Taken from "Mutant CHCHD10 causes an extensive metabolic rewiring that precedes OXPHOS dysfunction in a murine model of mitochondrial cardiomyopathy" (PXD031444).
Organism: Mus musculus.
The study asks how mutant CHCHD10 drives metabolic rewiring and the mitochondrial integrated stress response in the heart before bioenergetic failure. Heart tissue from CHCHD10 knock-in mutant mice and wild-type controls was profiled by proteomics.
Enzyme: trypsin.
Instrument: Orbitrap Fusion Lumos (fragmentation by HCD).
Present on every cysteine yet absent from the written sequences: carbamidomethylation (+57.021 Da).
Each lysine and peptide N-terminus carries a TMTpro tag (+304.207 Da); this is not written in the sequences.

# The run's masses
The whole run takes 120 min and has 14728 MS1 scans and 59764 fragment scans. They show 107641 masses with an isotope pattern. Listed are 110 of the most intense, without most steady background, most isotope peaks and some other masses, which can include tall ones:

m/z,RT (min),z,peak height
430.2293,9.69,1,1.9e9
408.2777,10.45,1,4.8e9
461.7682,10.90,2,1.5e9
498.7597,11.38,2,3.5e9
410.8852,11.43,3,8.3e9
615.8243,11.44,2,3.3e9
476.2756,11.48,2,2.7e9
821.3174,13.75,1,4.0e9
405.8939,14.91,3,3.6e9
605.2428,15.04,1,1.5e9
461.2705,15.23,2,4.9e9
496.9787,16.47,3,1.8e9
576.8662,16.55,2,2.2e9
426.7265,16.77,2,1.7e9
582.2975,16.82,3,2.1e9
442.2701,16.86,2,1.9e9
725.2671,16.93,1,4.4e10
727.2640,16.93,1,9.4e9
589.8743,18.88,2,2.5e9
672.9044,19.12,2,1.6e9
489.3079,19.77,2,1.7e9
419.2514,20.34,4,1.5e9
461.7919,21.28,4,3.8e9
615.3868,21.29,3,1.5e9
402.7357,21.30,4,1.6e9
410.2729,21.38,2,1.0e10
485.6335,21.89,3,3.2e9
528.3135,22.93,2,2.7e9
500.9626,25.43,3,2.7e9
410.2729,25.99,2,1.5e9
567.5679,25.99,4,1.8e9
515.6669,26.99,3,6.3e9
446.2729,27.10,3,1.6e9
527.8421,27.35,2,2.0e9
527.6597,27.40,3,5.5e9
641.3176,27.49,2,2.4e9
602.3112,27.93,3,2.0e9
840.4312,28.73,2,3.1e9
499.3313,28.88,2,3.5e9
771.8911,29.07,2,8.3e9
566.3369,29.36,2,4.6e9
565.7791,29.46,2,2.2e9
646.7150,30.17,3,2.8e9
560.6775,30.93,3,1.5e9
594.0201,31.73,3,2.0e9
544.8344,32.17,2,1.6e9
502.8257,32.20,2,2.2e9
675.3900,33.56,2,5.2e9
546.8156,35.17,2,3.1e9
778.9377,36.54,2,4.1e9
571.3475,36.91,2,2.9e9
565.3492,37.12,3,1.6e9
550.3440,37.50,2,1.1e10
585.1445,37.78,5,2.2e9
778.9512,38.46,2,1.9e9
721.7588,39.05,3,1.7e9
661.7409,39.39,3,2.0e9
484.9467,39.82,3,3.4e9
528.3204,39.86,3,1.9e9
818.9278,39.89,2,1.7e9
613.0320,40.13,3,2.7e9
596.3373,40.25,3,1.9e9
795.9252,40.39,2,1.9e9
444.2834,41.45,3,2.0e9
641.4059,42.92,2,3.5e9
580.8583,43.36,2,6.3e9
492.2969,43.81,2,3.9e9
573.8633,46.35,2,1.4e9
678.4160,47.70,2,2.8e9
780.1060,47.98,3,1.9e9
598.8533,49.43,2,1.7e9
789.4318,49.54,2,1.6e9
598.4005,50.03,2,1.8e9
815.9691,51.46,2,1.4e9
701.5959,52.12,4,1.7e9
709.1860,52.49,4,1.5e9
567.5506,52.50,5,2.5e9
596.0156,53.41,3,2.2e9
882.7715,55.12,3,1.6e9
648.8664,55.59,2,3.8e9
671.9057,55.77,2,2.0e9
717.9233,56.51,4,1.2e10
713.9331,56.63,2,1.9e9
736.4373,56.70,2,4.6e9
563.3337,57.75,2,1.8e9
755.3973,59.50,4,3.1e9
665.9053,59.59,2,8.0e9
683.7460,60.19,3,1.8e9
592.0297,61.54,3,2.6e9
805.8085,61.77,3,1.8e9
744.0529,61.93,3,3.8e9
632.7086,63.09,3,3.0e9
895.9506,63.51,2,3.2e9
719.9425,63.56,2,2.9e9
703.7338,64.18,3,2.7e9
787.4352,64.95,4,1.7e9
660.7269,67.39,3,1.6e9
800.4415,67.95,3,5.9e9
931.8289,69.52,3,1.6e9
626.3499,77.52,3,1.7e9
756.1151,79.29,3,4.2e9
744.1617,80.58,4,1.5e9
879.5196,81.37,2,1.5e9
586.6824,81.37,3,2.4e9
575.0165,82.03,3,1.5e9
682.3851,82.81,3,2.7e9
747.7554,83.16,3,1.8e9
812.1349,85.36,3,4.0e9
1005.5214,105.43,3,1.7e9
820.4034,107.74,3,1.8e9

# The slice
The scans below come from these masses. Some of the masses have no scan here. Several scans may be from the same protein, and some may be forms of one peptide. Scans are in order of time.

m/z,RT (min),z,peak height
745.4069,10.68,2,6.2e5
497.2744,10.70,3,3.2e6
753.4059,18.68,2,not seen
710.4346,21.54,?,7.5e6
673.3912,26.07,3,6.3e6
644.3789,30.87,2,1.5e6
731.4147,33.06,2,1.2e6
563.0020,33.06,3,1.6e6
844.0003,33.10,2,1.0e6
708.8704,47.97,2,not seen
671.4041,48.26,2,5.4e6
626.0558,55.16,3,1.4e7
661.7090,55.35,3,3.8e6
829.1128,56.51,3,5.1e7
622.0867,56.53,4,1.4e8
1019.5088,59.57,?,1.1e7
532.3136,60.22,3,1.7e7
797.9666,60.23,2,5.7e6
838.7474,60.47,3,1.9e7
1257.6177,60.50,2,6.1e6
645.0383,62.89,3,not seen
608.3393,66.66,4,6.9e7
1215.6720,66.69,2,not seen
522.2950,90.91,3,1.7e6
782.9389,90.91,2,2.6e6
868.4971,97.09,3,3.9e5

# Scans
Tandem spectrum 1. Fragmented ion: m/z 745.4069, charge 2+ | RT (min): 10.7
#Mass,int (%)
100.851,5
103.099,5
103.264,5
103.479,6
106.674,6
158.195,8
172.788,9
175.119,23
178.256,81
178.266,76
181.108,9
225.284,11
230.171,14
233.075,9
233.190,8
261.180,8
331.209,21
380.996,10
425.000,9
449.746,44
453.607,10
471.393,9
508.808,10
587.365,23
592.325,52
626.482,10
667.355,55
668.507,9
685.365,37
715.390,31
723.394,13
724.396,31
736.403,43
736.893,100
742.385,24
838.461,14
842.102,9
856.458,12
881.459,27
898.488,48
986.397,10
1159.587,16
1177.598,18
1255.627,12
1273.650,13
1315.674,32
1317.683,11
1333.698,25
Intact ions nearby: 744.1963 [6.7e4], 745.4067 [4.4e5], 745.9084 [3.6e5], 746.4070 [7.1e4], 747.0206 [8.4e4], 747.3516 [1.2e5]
Peak annotations:
- 175.119: y1 +R
- 331.209: y3 +VG
- 685.365: y6 +PQE
- 898.488: y8 +GR
- 449.746: y8(2+)
- 592.325: b3 +TAD
- 1159.587: b8
- 1315.674: b10 +VG
- 667.355: y6-H2O
- 881.459: y8-NH3
- 736.403: precursor-H2O(2+)
- 736.893: precursor-NH3(2+)
Top candidate: TADGRPQEVGR
Probability: 90%
Other possibilities: -
From: Integrin alpha-5 (Itga5, P11688)

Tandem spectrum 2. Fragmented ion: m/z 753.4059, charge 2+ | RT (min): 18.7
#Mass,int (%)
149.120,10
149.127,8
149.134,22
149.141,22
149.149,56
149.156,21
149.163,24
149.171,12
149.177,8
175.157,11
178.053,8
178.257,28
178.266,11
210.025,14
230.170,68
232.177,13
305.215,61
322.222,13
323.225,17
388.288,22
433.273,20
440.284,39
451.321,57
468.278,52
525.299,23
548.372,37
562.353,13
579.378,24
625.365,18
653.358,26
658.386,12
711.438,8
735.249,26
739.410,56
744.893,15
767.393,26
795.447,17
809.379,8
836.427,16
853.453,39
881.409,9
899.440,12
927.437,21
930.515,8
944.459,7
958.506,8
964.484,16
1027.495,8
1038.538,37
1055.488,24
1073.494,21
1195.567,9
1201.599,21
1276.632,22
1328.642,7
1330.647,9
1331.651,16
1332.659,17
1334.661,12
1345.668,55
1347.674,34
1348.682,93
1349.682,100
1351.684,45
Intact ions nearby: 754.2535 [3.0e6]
Peak annotations:
- 451.321: y1 +K
- 579.378: y2 +Q
- 739.410: y3 +C
- 853.453: y4 +N
- 1038.538: y6 +GQ
- 468.278: b1 +Y
- 525.299: b2 +G
- 653.358: b3 +Q
- 927.437: b5 +NC
- 1055.488: b6 +Q
- 562.353: y2-NH3
- 836.427: y4-NH3
- 964.484: y5-NH3
- 440.284: a1
- 625.365: a3
- 899.440: a5
- 1027.495: a6
- 744.893: precursor-NH3(2+)
- 305.215: whole tag
Top candidate: YGQNCQK
Probability: 99%
Other possibilities: -
From: Protein phosphatase 1G (Ppm1g, Q61074)

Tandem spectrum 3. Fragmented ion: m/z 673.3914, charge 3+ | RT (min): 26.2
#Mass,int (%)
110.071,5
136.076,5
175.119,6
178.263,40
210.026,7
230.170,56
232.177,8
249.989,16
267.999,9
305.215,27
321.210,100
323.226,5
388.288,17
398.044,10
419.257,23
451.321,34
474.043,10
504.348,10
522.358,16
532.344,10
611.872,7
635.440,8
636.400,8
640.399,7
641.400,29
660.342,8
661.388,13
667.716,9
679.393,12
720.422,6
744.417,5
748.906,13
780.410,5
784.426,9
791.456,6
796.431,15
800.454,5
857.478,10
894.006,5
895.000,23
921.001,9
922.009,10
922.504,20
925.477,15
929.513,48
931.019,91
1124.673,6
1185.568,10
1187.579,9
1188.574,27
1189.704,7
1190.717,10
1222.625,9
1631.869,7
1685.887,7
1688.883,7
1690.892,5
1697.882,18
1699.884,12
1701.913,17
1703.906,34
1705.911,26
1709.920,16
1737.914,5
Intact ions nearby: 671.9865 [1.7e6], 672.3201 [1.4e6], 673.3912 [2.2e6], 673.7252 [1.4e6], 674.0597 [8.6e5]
Peak annotations:
- 451.321: y1 +K
- 522.358: y2 +A
- 636.400: y3 +N
- 796.431: y4 +C
- 925.477: y5 +E
- 679.393: y6(2+) +K
- 800.454: y8(2+) +IE
- 419.257: b1 +N
- 532.344: b2 +I
- 661.388: b3 +E
- 611.872: b5(2+) +KE
- 748.906: b7(2+) +CN
- 784.426: b8(2+) +A
- 791.456: y8-H2O(2+)
- 504.348: a2
- 667.716: precursor-NH3(3+)
- 305.215: whole tag
Top candidate: NIEKECNAK
Probability: 99%
Other possibilities: -
From: Splicing factor 1 (Sf1, Q64213)

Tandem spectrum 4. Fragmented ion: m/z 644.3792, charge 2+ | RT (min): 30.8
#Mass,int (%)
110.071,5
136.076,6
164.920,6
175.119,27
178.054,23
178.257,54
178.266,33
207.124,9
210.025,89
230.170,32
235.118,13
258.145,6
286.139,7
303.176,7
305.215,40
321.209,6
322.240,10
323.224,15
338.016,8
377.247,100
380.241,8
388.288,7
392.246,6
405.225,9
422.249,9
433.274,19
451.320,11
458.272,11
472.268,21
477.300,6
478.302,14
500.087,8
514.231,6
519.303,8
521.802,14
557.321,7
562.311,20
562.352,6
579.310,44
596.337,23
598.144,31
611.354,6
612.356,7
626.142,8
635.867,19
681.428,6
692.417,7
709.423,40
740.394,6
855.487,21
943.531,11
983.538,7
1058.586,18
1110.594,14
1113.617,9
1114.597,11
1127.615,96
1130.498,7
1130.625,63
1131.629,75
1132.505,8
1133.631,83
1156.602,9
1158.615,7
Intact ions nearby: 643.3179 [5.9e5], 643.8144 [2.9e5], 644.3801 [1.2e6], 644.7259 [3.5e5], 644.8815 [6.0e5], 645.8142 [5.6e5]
Peak annotations:
- 175.119: y1 +R
- 692.417: y6
- 855.487: y7 +Y
- 433.274: b1 +Q
- 596.337: b2 +Y
- 709.423: b3 +L
- 943.531: b5 +PH
- 472.268: b5(2+)
- 521.802: b6(2+) +V
- 557.321: b7(2+) +A
- 562.311: y5-NH3
- 579.310: b2-NH3
- 681.428: a3
- 635.867: precursor-NH3(2+)
- 405.225: int. PHVA
- 110.071: H immonium
- 136.076: Y immonium
- 305.215: whole tag
Top candidate: QYLPHVAR
Probability: 95%
Other possibilities: -
From: Surfeit locus protein 4 (Surf4, Q64310)

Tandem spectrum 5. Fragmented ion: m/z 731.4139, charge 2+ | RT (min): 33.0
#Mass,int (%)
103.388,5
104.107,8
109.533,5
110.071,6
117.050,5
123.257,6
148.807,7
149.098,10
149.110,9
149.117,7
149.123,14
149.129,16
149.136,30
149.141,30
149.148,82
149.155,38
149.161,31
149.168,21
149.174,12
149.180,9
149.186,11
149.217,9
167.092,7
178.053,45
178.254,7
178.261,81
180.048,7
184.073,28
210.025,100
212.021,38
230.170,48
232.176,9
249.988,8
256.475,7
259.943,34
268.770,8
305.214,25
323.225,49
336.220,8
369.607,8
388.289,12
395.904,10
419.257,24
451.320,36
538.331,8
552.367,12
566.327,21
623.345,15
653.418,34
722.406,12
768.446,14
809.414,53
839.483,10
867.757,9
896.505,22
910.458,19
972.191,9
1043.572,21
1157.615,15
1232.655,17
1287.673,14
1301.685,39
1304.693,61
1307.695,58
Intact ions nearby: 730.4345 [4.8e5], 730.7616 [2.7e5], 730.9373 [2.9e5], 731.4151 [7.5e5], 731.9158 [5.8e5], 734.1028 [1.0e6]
Peak annotations:
- 451.320: y1 +K
- 552.367: y2 +T
- 653.418: y3 +T
- 768.446: y4 +D
- 839.483: y5 +A
- 896.505: y6 +G
- 1043.572: y7 +F
- 419.257: b1 +N
- 566.327: b2 +F
- 623.345: b3 +G
- 809.414: b5 +AD
- 910.458: b6 +T
- 538.331: a2
- 722.406: precursor-H2O(2+)
- 305.214: whole tag
Top candidate: NFGADTTK
Probability: 99%
Other possibilities: -
From: PITH domain-containing protein 1 (Pithd1, Q8BWR2)

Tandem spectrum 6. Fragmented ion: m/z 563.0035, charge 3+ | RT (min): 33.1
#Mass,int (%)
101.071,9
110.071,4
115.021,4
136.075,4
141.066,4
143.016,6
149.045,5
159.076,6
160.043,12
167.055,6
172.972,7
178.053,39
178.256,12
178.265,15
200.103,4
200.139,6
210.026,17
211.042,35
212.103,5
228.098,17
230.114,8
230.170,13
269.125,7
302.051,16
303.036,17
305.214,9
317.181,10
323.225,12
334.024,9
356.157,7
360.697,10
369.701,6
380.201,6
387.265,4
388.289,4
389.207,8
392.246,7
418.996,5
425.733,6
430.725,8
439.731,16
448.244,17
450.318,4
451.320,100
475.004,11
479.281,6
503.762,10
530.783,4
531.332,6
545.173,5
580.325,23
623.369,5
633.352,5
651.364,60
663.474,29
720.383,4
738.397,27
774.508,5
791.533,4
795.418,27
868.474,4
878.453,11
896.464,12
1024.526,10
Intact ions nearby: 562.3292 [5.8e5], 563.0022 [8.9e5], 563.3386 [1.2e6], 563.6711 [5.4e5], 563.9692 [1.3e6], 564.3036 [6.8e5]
Peak annotations:
- 451.320: y1 +K
- 663.474: y3 +VL
- 791.533: y4 +Q
- 392.246: b1 +S
- 479.281: b2 +S
- 580.325: b3 +T
- 651.364: b4 +A
- 738.397: b5 +S
- 795.418: b6 +G
- 896.464: b7 +T
- 1024.526: b8 +Q
- 774.508: y4-NH3
- 633.352: b4-H2O
- 720.383: b5-H2O
- 878.453: b7-H2O
- 623.369: a4
- 868.474: a7
- 141.066: int. AS-H2O
- 159.076: int. AS
- 212.103: int. TQ-H2O
- 230.114: int. TQ
- 101.071: Q immonium
- 305.214: whole tag
Top candidate: SSTASGTQVLK
Probability: 99%
Other possibilities: -
From: Integrin alpha-5 (Itga5, P11688)

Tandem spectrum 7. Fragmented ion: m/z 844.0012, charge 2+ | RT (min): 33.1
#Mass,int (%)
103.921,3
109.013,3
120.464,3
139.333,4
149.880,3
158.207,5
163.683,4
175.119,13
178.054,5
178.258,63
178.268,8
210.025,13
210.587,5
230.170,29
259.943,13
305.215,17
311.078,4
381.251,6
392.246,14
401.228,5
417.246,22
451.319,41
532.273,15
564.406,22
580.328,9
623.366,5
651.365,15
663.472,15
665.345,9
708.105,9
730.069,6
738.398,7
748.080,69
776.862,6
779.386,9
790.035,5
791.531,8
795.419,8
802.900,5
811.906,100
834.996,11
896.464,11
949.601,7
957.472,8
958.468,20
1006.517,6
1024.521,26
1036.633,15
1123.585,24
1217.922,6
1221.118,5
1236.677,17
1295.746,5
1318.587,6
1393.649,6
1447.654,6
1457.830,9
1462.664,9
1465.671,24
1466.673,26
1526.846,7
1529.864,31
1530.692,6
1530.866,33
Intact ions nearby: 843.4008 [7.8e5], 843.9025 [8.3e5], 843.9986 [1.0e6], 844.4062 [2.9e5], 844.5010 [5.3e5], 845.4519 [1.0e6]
Same neutral mass as scan 6, in a different charge state and at about the same time. The peaks in common include that scan's b4, b5, b6, b7, b8, y1, y3 and y4.
Peak annotations:
- 451.319: y1 +K
- 564.406: y2 +L
- 663.472: y3 +V
- 791.531: y4 +Q
- 949.601: y6 +GT
- 1036.633: y7 +S
- 1295.746: y10 +STA
- 392.246: b1 +S
- 580.328: b3 +ST
- 651.365: b4 +A
- 738.398: b5 +S
- 795.419: b6 +G
- 896.464: b7 +T
- 1024.521: b8 +Q
- 1123.585: b9 +V
- 1236.677: b10 +L
- 1006.517: b8-H2O
- 623.366: a4
- 834.996: precursor-H2O(2+)
- 305.215: whole tag
Top candidate: SSTASGTQVLK
Probability: 99%
Other possibilities: -
From: Integrin alpha-5 (Itga5, P11688)

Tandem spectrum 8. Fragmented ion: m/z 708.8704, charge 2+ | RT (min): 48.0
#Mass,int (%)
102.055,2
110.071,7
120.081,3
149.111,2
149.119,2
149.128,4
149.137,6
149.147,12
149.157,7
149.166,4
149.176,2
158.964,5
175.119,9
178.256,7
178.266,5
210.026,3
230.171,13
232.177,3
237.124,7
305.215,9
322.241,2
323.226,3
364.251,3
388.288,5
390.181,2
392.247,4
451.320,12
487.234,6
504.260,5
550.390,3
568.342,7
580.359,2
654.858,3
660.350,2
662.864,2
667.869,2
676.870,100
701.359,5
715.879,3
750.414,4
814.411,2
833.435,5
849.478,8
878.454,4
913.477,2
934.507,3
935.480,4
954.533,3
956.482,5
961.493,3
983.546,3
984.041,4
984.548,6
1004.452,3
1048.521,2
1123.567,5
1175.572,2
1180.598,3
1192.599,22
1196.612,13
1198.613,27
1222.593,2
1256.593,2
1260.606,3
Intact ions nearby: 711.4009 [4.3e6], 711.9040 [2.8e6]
Peak annotations:
- 175.119: y1 +R
- 504.260: y4 +PTM
- 660.350: y6 +GV
- 878.454: y8 +FA
- 392.247: b1 +S
- 814.411: b5
- 913.477: b6 +V
- 390.181: y3-NH3
- 487.234: y4-NH3
- 961.493: y9-CH4SO
- 750.414: b5-CH4SO
- 849.478: b6-CH4SO
- 364.251: a1
- 676.870: precursor-CH4SO(2+)
- 120.081: F immonium
- 305.215: whole tag
Top candidate: SM[Oxidation]FAGVPTMR
Probability: 90%
Other possibilities: -
From: Surfeit locus protein 4 (Surf4, Q64310)

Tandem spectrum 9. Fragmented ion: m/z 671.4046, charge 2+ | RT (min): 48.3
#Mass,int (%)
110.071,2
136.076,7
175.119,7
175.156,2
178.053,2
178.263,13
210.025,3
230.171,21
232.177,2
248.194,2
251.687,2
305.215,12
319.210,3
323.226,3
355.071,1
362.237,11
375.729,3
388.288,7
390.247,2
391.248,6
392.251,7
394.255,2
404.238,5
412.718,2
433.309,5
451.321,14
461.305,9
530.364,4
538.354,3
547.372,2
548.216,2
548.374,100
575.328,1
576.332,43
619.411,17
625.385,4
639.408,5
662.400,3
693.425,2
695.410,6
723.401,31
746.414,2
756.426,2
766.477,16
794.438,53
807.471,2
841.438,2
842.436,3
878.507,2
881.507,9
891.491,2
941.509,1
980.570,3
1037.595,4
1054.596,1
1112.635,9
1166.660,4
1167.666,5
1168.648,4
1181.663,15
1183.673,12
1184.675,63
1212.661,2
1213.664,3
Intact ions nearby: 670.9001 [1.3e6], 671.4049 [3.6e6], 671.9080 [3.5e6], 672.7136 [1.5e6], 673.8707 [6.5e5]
Peak annotations:
- 451.321: y1 +K
- 548.374: y2 +P
- 619.411: y3 +A
- 766.477: y4 +F
- 881.507: y5 +D
- 980.570: y6 +V
- 362.237: b1 +G
- 461.305: b2 +V
- 576.332: b3 +D
- 723.401: b4 +F
- 794.438: b5 +A
- 891.491: b6 +P
- 530.364: y2-H2O
- 433.309: a2
- 695.410: a4
- 662.400: precursor-H2O(2+)
- 305.215: whole tag
Top candidate: GVDFAPK
Probability: 99%
Other possibilities: -
From: Superkiller complex protein 2 (Skic2, Q6NZR5)

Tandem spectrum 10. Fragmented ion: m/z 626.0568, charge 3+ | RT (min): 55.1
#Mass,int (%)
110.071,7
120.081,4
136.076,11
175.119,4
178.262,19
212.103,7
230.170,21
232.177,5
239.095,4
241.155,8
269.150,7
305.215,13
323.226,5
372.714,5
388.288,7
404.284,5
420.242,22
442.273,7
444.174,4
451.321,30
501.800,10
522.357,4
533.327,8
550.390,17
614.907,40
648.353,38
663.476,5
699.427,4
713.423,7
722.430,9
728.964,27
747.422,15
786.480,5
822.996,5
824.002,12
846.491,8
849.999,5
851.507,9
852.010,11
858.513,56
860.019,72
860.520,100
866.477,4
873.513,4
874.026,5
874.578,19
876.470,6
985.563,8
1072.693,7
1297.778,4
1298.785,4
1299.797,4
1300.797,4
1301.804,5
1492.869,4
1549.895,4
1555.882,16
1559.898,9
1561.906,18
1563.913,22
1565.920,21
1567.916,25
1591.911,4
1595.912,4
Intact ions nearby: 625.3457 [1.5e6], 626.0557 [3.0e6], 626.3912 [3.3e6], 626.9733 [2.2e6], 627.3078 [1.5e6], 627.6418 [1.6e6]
Peak annotations:
- 451.321: y1 +K
- 550.390: y2 +V
- 663.476: y3 +I
- 874.578: y5 +PN
- 614.907: y8(2+) +VVR
- 728.964: y10(2+) +ID
- 420.242: b1 +D
- 533.327: b2 +I
- 648.353: b3 +D
- 747.422: b4 +V
- 846.491: b5 +V
- 501.800: b6(2+) +R
- 713.423: b10(2+)
- 985.563: b6-NH3
- 305.215: whole tag
Top candidate: DIDVVRPNIVK
Probability: 99%
Other possibilities: -
From: Small ribosomal subunit protein bS6m (Mrps6, P58064)

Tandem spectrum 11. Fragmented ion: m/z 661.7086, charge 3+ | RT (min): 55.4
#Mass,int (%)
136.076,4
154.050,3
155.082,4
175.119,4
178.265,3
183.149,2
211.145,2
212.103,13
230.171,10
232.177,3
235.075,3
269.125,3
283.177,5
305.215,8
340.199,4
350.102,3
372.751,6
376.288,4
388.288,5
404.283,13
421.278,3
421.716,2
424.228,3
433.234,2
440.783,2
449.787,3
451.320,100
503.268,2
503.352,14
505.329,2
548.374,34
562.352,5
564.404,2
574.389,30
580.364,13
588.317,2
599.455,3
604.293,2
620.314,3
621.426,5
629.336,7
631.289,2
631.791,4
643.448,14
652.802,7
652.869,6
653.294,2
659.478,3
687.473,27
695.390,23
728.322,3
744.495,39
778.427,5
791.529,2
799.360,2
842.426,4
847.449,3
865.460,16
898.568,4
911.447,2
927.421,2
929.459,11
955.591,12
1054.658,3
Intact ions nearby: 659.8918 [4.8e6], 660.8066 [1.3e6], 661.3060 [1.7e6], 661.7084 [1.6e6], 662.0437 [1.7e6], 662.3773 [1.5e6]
Peak annotations:
- 451.320: y1 +K
- 580.364: y2 +E
- 695.390: y3 +D
- 842.426: y4 +M[Oxidation]
- 421.716: y4(2+)
- 929.459: y5 +S
- 620.314: y9(2+)
- 404.283: b1 +V
- 503.352: b2 +V
- 574.389: b3 +A
- 687.473: b4 +L
- 744.495: b5 +G
- 898.568: b7 +PG
- 955.591: b8 +G
- 1054.658: b9 +V
- 562.352: y2-H2O
- 778.427: y4-CH4SO
- 865.460: y5-CH4SO
- 911.447: y5-H2O
- 588.317: y9-CH4SO(2+)
- 376.288: a1
- 659.478: a4
- 155.082: int. GP
- 212.103: int. GPG
- 235.075: int. SM[Oxidation]
- 269.125: int. GPGG
- 350.102: int. SM[Oxidation]D
- 305.215: whole tag
Top candidate: VVALGPGGVSM[Oxidation]DEK
Probability: 99%
Other possibilities: -
From: Surfeit locus protein 4 (Surf4, Q64310)

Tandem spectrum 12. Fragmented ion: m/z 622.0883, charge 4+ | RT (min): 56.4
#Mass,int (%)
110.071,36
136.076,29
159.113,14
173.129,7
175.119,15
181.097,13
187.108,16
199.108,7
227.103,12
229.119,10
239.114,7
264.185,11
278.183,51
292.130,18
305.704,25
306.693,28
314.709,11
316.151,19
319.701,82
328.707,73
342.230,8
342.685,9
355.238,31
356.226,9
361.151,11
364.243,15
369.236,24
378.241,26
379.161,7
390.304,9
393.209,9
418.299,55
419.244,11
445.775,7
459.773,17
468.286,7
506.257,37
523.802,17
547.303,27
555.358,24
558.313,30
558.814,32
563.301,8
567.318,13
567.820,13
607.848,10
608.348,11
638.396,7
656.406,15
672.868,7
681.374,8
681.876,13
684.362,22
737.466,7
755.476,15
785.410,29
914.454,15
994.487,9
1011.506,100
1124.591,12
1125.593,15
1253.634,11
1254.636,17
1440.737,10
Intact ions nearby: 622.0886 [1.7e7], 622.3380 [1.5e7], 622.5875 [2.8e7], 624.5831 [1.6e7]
Peak annotations:
- 175.119: y1 +R
- 419.244: y3 +ML
- 547.303: y4 +Q
- 684.362: y5 +H
- 342.685: y5(2+)
- 785.410: y6 +T
- 393.209: y6(2+)
- 914.454: y7 +E
- 1011.506: y8 +P
- 506.257: y8(2+)
- 1124.591: y9 +L
- 1253.634: y10 +E
- 418.299: b1 +L
- 555.358: b2 +H
- 278.183: b2(2+)
- 656.406: b3 +T
- 328.707: b3(2+)
- 755.476: b4 +V
- 378.241: b4(2+)
- 459.773: b5(2+) +Y
- 523.802: b6(2+) +Q
- 567.318: b7(2+) +S
- 681.374: b9(2+) +VE
- 994.487: y8-NH3
- 638.396: b3-H2O
- 319.701: b3-H2O(2+)
- 737.466: b4-H2O
- 369.236: b4-H2O(2+)
- 558.313: b7-H2O(2+)
- 607.848: b8-H2O(2+)
- 390.304: a1
- 159.113: int. SV-CO
- 187.108: int. SV
- 199.108: int. PE-CO
- 227.103: int. PE
- 229.119: int. VE
- 239.114: int. HT
- 292.130: int. YQ
- 316.151: int. SVE
- 361.151: int. YQS-H2O
- 379.161: int. YQS
- 110.071: H immonium
- 136.076: Y immonium
- 558.814: b7-H2O(2+) 13C
- 567.820: b7(2+) 13C
- 608.348: b8-H2O(2+) 13C
- 681.876: b9(2+) 13C
- 1125.593: y9 13C
- 1254.636: y10 13C
Top candidate: LHTVYQSVELPETHQMLR
Probability: 99%
Other possibilities: -
From: Short-chain specific acyl-CoA dehydrogenase, mitochondrial (Acads, Q07417)

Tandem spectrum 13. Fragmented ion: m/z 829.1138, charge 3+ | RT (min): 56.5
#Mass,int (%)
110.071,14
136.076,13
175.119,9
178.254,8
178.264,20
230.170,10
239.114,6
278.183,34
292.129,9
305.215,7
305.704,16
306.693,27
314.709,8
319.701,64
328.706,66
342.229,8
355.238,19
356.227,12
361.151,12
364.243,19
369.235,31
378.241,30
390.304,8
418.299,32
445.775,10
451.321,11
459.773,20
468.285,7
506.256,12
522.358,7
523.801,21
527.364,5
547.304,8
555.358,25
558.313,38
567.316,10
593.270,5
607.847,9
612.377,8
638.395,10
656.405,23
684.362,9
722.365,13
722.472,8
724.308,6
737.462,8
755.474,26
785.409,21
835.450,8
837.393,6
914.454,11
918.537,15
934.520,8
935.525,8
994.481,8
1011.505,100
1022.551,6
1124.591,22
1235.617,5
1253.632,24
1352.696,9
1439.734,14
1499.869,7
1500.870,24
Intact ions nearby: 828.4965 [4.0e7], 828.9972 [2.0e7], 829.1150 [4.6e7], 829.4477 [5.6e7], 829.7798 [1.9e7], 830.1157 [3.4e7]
The same neutral mass as scan 12, in a different charge state and at about the same time. The peaks in common include that scan's y4, y5, y6, y7, y8, y8(2+), y9 and y10.
Peak annotations:
- 175.119: y1 +R
- 547.304: y4 +QML
- 684.362: y5 +H
- 785.409: y6 +T
- 914.454: y7 +E
- 1011.505: y8 +P
- 506.256: y8(2+)
- 1124.591: y9 +L
- 1253.632: y10 +E
- 1352.696: y11 +V
- 1439.734: y12 +S
- 418.299: b1 +L
- 555.358: b2 +H
- 278.183: b2(2+)
- 656.405: b3 +T
- 328.706: b3(2+)
- 755.474: b4 +V
- 378.241: b4(2+)
- 918.537: b5 +Y
- 459.773: b5(2+)
- 523.801: b6(2+) +Q
- 567.316: b7(2+) +S
- 994.481: y8-NH3
- 1235.617: y10-H2O
- 638.395: b3-H2O
- 319.701: b3-H2O(2+)
- 737.462: b4-H2O
- 369.235: b4-H2O(2+)
- 558.313: b7-H2O(2+)
- 607.847: b8-H2O(2+)
- 390.304: a1
- 527.364: a2
- 239.114: int. HT
- 292.129: int. YQ
- 593.270: int. PETHQ
- 724.308: int. PETHQM
- 110.071: H immonium
- 136.076: Y immonium
- 305.215: whole tag
Top candidate: LHTVYQSVELPETHQMLR
Probability: 99%
Other possibilities: -
From: Short-chain specific acyl-CoA dehydrogenase, mitochondrial (Acads, Q07417)
Probable co-eluting peptide: TNSDLVSLAK, 2+, precursor 828.50. Ions: y1 451.321, y2 522.358, b4 722.365, y4 722.472, b5 835.450, b6 934.520

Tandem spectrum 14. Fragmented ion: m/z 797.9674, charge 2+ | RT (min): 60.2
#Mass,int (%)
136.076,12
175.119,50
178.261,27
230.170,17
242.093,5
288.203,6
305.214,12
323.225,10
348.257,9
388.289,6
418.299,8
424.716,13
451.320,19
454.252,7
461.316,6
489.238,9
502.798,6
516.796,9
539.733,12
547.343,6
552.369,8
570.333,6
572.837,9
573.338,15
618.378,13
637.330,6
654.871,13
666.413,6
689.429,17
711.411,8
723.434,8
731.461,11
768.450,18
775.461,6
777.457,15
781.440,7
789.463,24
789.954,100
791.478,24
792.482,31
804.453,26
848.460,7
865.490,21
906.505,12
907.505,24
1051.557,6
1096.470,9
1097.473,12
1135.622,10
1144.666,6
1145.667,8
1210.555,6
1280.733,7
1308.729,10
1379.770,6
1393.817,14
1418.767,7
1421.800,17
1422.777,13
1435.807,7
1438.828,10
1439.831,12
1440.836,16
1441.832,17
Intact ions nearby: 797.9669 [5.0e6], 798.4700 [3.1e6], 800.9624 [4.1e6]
Peak annotations:
- 175.119: y1 +R
- 288.203: y2 +L
- 791.478: y6
- 906.505: y7 +D
- 461.316: b1 +R
- 689.429: b3 +LD
- 804.453: b4 +D
- 1144.666: b7 +NLL
- 572.837: b7(2+)
- 136.076: Y immonium
- 305.214: whole tag
- 1145.667: b7 13C
Top candidate: RLDDNLLYLR
Probability: 99%
Other possibilities: -
From: Large ribosomal subunit protein bL19m (Mrpl19, Q9D338)

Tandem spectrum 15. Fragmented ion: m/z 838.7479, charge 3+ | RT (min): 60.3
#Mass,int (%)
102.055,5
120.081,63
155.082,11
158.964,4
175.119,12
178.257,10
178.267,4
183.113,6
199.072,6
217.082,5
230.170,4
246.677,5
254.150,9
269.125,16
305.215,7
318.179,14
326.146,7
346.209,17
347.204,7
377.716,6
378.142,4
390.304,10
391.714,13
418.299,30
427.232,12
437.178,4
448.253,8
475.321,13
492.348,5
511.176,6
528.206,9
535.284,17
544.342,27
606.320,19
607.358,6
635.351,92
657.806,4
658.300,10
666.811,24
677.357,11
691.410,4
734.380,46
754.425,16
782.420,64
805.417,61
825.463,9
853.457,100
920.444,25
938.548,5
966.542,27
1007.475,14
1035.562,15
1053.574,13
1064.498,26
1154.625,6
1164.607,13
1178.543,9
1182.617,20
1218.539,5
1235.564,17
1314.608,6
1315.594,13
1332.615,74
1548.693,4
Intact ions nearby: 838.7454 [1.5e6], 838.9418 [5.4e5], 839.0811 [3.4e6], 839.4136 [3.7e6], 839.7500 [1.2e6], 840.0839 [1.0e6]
Peak annotations:
- 175.119: y1 +R
- 347.204: y3 +TA
- 448.253: y4 +T
- 535.284: y5 +S
- 606.320: y6 +A
- 677.357: y7 +A
- 734.380: y8 +G
- 805.417: y9 +A
- 920.444: y10 +D
- 1007.475: y11 +S
- 1064.498: y12 +G
- 1178.543: y13 +N
- 1235.564: y14 +G
- 1332.615: y15 +P
- 666.811: y15(2+)
- 1548.693: y17 +SE
- 418.299: b1 +I
- 475.321: b2 +G
- 635.351: b3 +C
- 782.420: b4 +F
- 853.457: b5 +A
- 966.542: b6 +L
- 1053.574: b7 +S
- 1182.617: b8 +E
- 1218.539: y14-NH3
- 1314.608: y15-H2O
- 1315.594: y15-NH3
- 657.806: y15-H2O(2+)
- 658.300: y15-NH3(2+)
- 1035.562: b7-H2O
- 1164.607: b8-H2O
- 390.304: a1
- 607.358: a3
- 754.425: a4
- 825.463: a5
- 938.548: a6
- 1154.625: a8
- 155.082: int. PG
- 199.072: int. SE-H2O
- 217.082: int. SE
- 269.125: int. PGN
- 326.146: int. PGNG
- 528.206: int. PGNGSD
- 102.055: E immonium
- 120.081: F immonium
- 305.215: whole tag
Top candidate: IGCFALSEPGNGSDAGAASTTAR
Probability: 99%
Other possibilities: -
From: Short-chain specific acyl-CoA dehydrogenase, mitochondrial (Acads, Q07417)

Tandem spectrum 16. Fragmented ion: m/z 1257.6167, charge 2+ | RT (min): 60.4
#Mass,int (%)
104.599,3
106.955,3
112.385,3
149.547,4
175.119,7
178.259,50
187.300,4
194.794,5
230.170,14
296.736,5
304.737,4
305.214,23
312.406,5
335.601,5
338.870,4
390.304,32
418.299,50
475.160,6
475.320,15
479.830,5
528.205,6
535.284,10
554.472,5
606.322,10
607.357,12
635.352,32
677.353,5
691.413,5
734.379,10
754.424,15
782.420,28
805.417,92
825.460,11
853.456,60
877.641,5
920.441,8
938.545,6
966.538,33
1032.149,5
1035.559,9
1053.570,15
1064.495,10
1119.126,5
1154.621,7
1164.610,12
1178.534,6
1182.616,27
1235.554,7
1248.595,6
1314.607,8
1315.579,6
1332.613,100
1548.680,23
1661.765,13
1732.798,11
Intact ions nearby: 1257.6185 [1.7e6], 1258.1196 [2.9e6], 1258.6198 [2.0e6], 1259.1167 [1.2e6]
Same neutral mass as scan 15, at another charge and at about the same time. Shared peaks include that scan's y8, y9, y10, y12, y13, y14, y15 and y17.
Peak annotations:
- 175.119: y1 +R
- 535.284: y5
- 606.322: y6 +A
- 677.353: y7 +A
- 734.379: y8 +G
- 805.417: y9 +A
- 920.441: y10 +D
- 1064.495: y12 +GS
- 1178.534: y13 +N
- 1235.554: y14 +G
- 1332.613: y15 +P
- 1548.680: y17 +SE
- 1661.765: y18 +L
- 1732.798: y19 +A
- 418.299: b1 +I
- 475.320: b2 +G
- 635.352: b3 +C
- 782.420: b4 +F
- 853.456: b5 +A
- 966.538: b6 +L
- 1053.570: b7 +S
- 1182.616: b8 +E
- 1314.607: y15-H2O
- 1315.579: y15-NH3
- 1035.559: b7-H2O
- 1164.610: b8-H2O
- 390.304: a1
- 607.357: a3
- 754.424: a4
- 825.460: a5
- 938.545: a6
- 1154.621: a8
- 1248.595: precursor-H2O(2+)
- 528.205: int. PGNGSD
- 305.214: whole tag
Top candidate: IGCFALSEPGNGSDAGAASTTAR
Probability: 99%
Other possibilities: -
From: Short-chain specific acyl-CoA dehydrogenase, mitochondrial (Acads, Q07417)

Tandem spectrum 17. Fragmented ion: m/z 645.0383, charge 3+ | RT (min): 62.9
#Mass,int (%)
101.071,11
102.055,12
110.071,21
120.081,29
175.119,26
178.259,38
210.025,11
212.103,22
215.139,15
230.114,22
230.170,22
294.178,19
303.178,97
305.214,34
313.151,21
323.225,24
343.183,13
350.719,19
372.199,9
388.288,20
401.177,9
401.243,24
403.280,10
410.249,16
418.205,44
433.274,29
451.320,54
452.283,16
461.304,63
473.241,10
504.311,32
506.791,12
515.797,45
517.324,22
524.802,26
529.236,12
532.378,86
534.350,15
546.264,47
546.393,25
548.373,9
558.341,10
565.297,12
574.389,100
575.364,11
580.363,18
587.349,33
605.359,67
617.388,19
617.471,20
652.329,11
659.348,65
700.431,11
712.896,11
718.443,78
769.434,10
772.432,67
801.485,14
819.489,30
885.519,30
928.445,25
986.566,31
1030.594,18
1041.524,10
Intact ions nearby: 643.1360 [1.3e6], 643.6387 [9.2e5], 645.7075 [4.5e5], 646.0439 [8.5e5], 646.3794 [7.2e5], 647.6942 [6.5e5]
Peak annotations:
- 175.119: y1 +R
- 303.178: y3 +GA
- 418.205: y4 +N[Deamidated]
- 546.264: y5 +Q
- 659.348: y6 +I
- 772.432: y7 +L
- 885.519: y8 +L
- 986.566: y9 +T
- 433.274: b1 +Q
- 504.311: b2 +A
- 605.359: b3 +T
- 718.443: b4 +L
- 819.489: b5 +T
- 401.177: y4-NH3
- 529.236: y5-NH3
- 587.349: b3-H2O
- 700.431: b4-H2O
- 801.485: b5-H2O
- 1030.594: b7-H2O
- 212.103: int. TQ-H2O
- 215.139: int. TL
- 230.114: int. TQ
- 101.071: Q immonium
- 305.214: whole tag
Top candidate: QATLTQTLLIQN[Deamidated]GAR
Probability: 98%
Other possibilities: -
From: Integrin alpha-5 (Itga5, P11688)

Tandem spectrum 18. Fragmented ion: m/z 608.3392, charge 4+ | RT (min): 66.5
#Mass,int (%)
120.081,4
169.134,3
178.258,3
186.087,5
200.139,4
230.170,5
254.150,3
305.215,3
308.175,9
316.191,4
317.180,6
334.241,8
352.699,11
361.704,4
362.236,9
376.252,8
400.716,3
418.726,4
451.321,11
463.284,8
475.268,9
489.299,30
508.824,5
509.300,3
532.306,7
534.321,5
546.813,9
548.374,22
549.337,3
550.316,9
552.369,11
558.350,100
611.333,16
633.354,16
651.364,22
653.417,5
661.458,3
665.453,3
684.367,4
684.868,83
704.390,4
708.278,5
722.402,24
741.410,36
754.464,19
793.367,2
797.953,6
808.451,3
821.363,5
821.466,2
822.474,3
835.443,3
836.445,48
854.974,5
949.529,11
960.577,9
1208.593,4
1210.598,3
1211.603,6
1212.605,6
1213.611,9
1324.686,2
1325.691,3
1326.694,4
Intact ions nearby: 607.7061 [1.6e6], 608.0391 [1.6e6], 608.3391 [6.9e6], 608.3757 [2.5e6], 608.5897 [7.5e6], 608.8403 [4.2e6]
Peak annotations:
- 451.321: y1 +K
- 548.374: y2 +P
- 661.458: y3 +I
- 489.299: y5(2+) +CR
- 546.813: y6(2+) +D
- 611.333: y7(2+) +E
- 684.868: y8(2+) +F
- 741.410: y9(2+) +I
- 797.953: y10(2+) +L
- 532.306: y10(3+)
- 854.974: y11(2+) +N
- 376.252: b1 +A
- 463.284: b2 +S
- 550.316: b3 +S
- 651.364: b4 +T
- 722.402: b5 +A
- 836.445: b6 +N
- 949.529: b7 +L
- 633.354: b4-H2O
- 704.390: b5-H2O
- 808.451: a6
- 186.087: int. AN
- 120.081: F immonium
- 305.215: whole tag
Top candidate: ASSTANLIFEDCRIPK
Probability: 99%
Other possibilities: -
From: Short-chain specific acyl-CoA dehydrogenase, mitochondrial (Acads, Q07417)

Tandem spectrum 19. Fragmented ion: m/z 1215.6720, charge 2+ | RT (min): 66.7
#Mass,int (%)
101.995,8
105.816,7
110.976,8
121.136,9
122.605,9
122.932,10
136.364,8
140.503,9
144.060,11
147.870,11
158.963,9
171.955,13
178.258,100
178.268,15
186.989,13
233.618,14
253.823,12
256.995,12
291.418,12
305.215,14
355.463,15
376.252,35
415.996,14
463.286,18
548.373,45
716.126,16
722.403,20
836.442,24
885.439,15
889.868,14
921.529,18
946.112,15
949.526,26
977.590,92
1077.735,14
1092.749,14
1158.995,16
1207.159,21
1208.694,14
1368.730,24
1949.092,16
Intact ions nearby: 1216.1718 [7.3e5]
The same neutral mass as scan 18, at another charge and at about the same time. The peaks in common include that scan's b1, b2, b5, b6, b7 and y2.
Peak annotations:
- 548.373: y2 +PK
- 977.590: y5 +CRI
- 1368.730: y8 +FED
- 376.252: b1 +A
- 463.286: b2 +S
- 722.403: b5 +STA
- 836.442: b6 +N
- 949.526: b7 +L
- 885.439: b13(2+)
- 921.529: a7
- 1207.159: precursor-NH3(2+)
- 305.215: whole tag
Top candidate: ASSTANLIFEDCRIPK
Probability: 99%
Other possibilities: -
From: Short-chain specific acyl-CoA dehydrogenase, mitochondrial (Acads, Q07417)

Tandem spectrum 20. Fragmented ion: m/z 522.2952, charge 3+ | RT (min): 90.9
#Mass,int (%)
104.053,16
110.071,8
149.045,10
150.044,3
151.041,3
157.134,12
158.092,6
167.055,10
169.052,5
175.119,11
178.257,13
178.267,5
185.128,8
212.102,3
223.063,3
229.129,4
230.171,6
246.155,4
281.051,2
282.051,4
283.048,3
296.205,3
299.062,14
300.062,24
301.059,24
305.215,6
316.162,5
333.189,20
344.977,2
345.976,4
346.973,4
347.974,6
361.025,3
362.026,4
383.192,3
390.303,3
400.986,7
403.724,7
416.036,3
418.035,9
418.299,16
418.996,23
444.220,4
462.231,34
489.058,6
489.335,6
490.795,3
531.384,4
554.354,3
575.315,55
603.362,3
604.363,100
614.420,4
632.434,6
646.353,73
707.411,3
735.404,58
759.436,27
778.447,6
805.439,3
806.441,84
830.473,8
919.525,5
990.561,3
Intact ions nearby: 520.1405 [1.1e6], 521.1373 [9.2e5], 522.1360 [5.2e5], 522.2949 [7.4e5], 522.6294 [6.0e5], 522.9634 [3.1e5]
Peak annotations:
- 175.119: y1 +R
- 246.155: y2 +A
- 333.189: y3 +S
- 462.231: y4 +E
- 575.315: y5 +L
- 646.353: y6 +A
- 759.436: y7 +L
- 830.473: y8 +A
- 418.299: b1 +L
- 489.335: b2 +A
- 604.363: b3 +D
- 735.404: b4 +M
- 806.441: b5 +A
- 919.525: b6 +L
- 990.561: b7 +A
- 158.092: y1-NH3
- 229.129: y2-NH3
- 316.162: y3-NH3
- 444.220: y4-H2O
- 390.303: a1
- 707.411: a4
- 778.447: a5
- 157.134: int. AL-CO
- 185.128: int. AL
- 104.053: M immonium
- 305.215: whole tag
Top candidate: LADMALALESAR
Probability: 99%
Other possibilities: -
From: Short-chain specific acyl-CoA dehydrogenase, mitochondrial (Acads, Q07417)

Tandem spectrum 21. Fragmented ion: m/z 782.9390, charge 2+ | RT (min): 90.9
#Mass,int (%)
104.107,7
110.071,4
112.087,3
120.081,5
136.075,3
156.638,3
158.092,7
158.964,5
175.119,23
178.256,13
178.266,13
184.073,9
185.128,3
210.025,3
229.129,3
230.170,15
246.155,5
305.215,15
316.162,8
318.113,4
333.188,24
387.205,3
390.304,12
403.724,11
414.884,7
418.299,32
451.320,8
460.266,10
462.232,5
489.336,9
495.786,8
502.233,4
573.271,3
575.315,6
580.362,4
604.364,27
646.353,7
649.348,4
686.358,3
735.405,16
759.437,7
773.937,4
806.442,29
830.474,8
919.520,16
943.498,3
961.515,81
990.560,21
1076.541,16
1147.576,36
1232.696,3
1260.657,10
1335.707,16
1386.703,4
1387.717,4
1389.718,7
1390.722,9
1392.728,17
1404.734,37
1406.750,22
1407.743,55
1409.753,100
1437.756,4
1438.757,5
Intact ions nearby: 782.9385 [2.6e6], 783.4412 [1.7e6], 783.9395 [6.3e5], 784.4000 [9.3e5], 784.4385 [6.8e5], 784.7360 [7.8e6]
Same neutral mass as scan 20, at another charge and at about the same time. The peaks in common include that scan's y1, y2, y3, y4, y5, y6, y7 and y8.
Peak annotations:
- 175.119: y1 +R
- 246.155: y2 +A
- 333.188: y3 +S
- 462.232: y4 +E
- 575.315: y5 +L
- 646.353: y6 +A
- 759.437: y7 +L
- 830.474: y8 +A
- 961.515: y9 +M
- 1076.541: y10 +D
- 1147.576: y11 +A
- 418.299: b1 +L
- 489.336: b2 +A
- 604.364: b3 +D
- 735.405: b4 +M
- 806.442: b5 +A
- 919.520: b6 +L
- 990.560: b7 +A
- 1232.696: b9 +LE
- 158.092: y1-NH3
- 229.129: y2-NH3
- 316.162: y3-NH3
- 943.498: y9-H2O
- 390.304: a1
- 773.937: precursor-H2O(2+)
- 185.128: int. AL
- 318.113: int. ADM
- 387.205: int. MALA
- 112.087: R-NH3 immonium
- 305.215: whole tag
Top candidate: LADMALALESAR
Probability: 99%
Other possibilities: -
From: Short-chain specific acyl-CoA dehydrogenase, mitochondrial (Acads, Q07417)

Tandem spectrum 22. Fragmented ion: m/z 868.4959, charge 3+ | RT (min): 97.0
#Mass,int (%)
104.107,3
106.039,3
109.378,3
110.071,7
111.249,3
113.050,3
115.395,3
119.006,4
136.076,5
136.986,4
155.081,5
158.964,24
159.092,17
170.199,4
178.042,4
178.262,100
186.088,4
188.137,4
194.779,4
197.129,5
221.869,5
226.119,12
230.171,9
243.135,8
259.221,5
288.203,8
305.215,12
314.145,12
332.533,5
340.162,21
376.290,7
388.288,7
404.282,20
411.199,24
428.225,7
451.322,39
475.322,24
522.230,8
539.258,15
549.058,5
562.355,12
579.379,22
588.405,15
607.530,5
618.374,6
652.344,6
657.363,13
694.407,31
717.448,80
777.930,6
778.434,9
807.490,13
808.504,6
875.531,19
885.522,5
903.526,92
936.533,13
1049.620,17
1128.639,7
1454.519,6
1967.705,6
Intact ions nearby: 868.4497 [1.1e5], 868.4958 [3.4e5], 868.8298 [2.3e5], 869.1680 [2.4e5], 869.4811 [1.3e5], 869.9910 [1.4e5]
Peak annotations:
- 451.322: y1 +K
- 579.379: y2 +Q
- 694.407: y3 +D
- 807.490: y4 +I
- 936.533: y5 +E
- 1049.620: y6 +L
- 404.282: b1 +V
- 475.322: b2 +A
- 588.405: b3 +I
- 717.448: b4 +E
- 903.526: b5 +W
- 1128.639: b8 +PGA
- 562.355: y2-NH3
- 885.522: b5-H2O
- 376.290: a1
- 875.531: a5
- 155.081: int. PG
- 186.088: int. AN
- 226.119: int. PGA
- 243.135: int. IE
- 314.145: int. NAQ
- 340.162: int. PGAN
- 411.199: int. PGANA
- 539.258: int. PGANAQ
- 159.092: W immonium
- 305.215: whole tag
Top candidate: VAIEWPGANAQLLEIDQK
Probability: 99%
Other possibilities: -
From: Engulfment and cell motility protein 2 (Elmo2, Q8BHL5)

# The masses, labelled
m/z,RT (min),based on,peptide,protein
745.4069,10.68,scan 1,TADGRPQEVGR,Itga5
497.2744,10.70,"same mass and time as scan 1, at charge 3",TADGRPQEVGR,Itga5
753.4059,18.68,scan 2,YGQNCQK,Ppm1g
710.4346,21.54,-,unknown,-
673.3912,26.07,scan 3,NIEKECNAK,Sf1
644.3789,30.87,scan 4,QYLPHVAR,Surf4
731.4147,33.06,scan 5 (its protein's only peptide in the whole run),NFGADTTK,Pithd1 (rests on one peptide)
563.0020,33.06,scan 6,SSTASGTQVLK,Itga5
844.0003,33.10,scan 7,SSTASGTQVLK,Itga5
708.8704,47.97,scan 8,SM[Oxidation]FAGVPTMR,Surf4
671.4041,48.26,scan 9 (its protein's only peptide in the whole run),GVDFAPK,Skic2 (rests on one peptide)
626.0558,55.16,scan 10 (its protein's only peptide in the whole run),DIDVVRPNIVK,Mrps6 (rests on one peptide)
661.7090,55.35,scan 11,VVALGPGGVSM[Oxidation]DEK,Surf4
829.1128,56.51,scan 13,LHTVYQSVELPETHQMLR,Acads
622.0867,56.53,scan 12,LHTVYQSVELPETHQMLR,Acads
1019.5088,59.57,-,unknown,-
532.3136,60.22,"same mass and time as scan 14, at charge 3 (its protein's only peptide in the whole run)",RLDDNLLYLR,Mrpl19 (rests on one peptide)
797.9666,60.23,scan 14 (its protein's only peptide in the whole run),RLDDNLLYLR,Mrpl19 (rests on one peptide)
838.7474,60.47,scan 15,IGCFALSEPGNGSDAGAASTTAR,Acads
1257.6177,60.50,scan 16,IGCFALSEPGNGSDAGAASTTAR,Acads
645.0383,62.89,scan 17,QATLTQTLLIQN[Deamidated]GAR,Itga5
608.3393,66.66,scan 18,ASSTANLIFEDCRIPK,Acads
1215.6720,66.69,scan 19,ASSTANLIFEDCRIPK,Acads
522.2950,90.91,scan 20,LADMALALESAR,Acads
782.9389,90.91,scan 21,LADMALALESAR,Acads
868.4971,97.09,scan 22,VAIEWPGANAQLLEIDQK,Elmo2

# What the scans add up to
- Scans 1, 6, 7 and 17: 3 peptides of Integrin alpha-5 (Itga5, P11688). These scans cover residues 357-367, 570-584 and 904-914 of its 1053 residues.
- Scans 4, 8 and 11: 3 peptides of Surfeit locus protein 4 (Surf4, Q64310). These scans cover residues 23-30, 140-149 and 252-265 of its 269 residues.
- Scans 12, 13, 15, 16, 18, 19, 20 and 21: 4 peptides of Short-chain specific acyl-CoA dehydrogenase, mitochondrial (Acads, Q07417). These scans cover residues 25-42, 149-171, 235-250 and 314-325 of its 412 residues.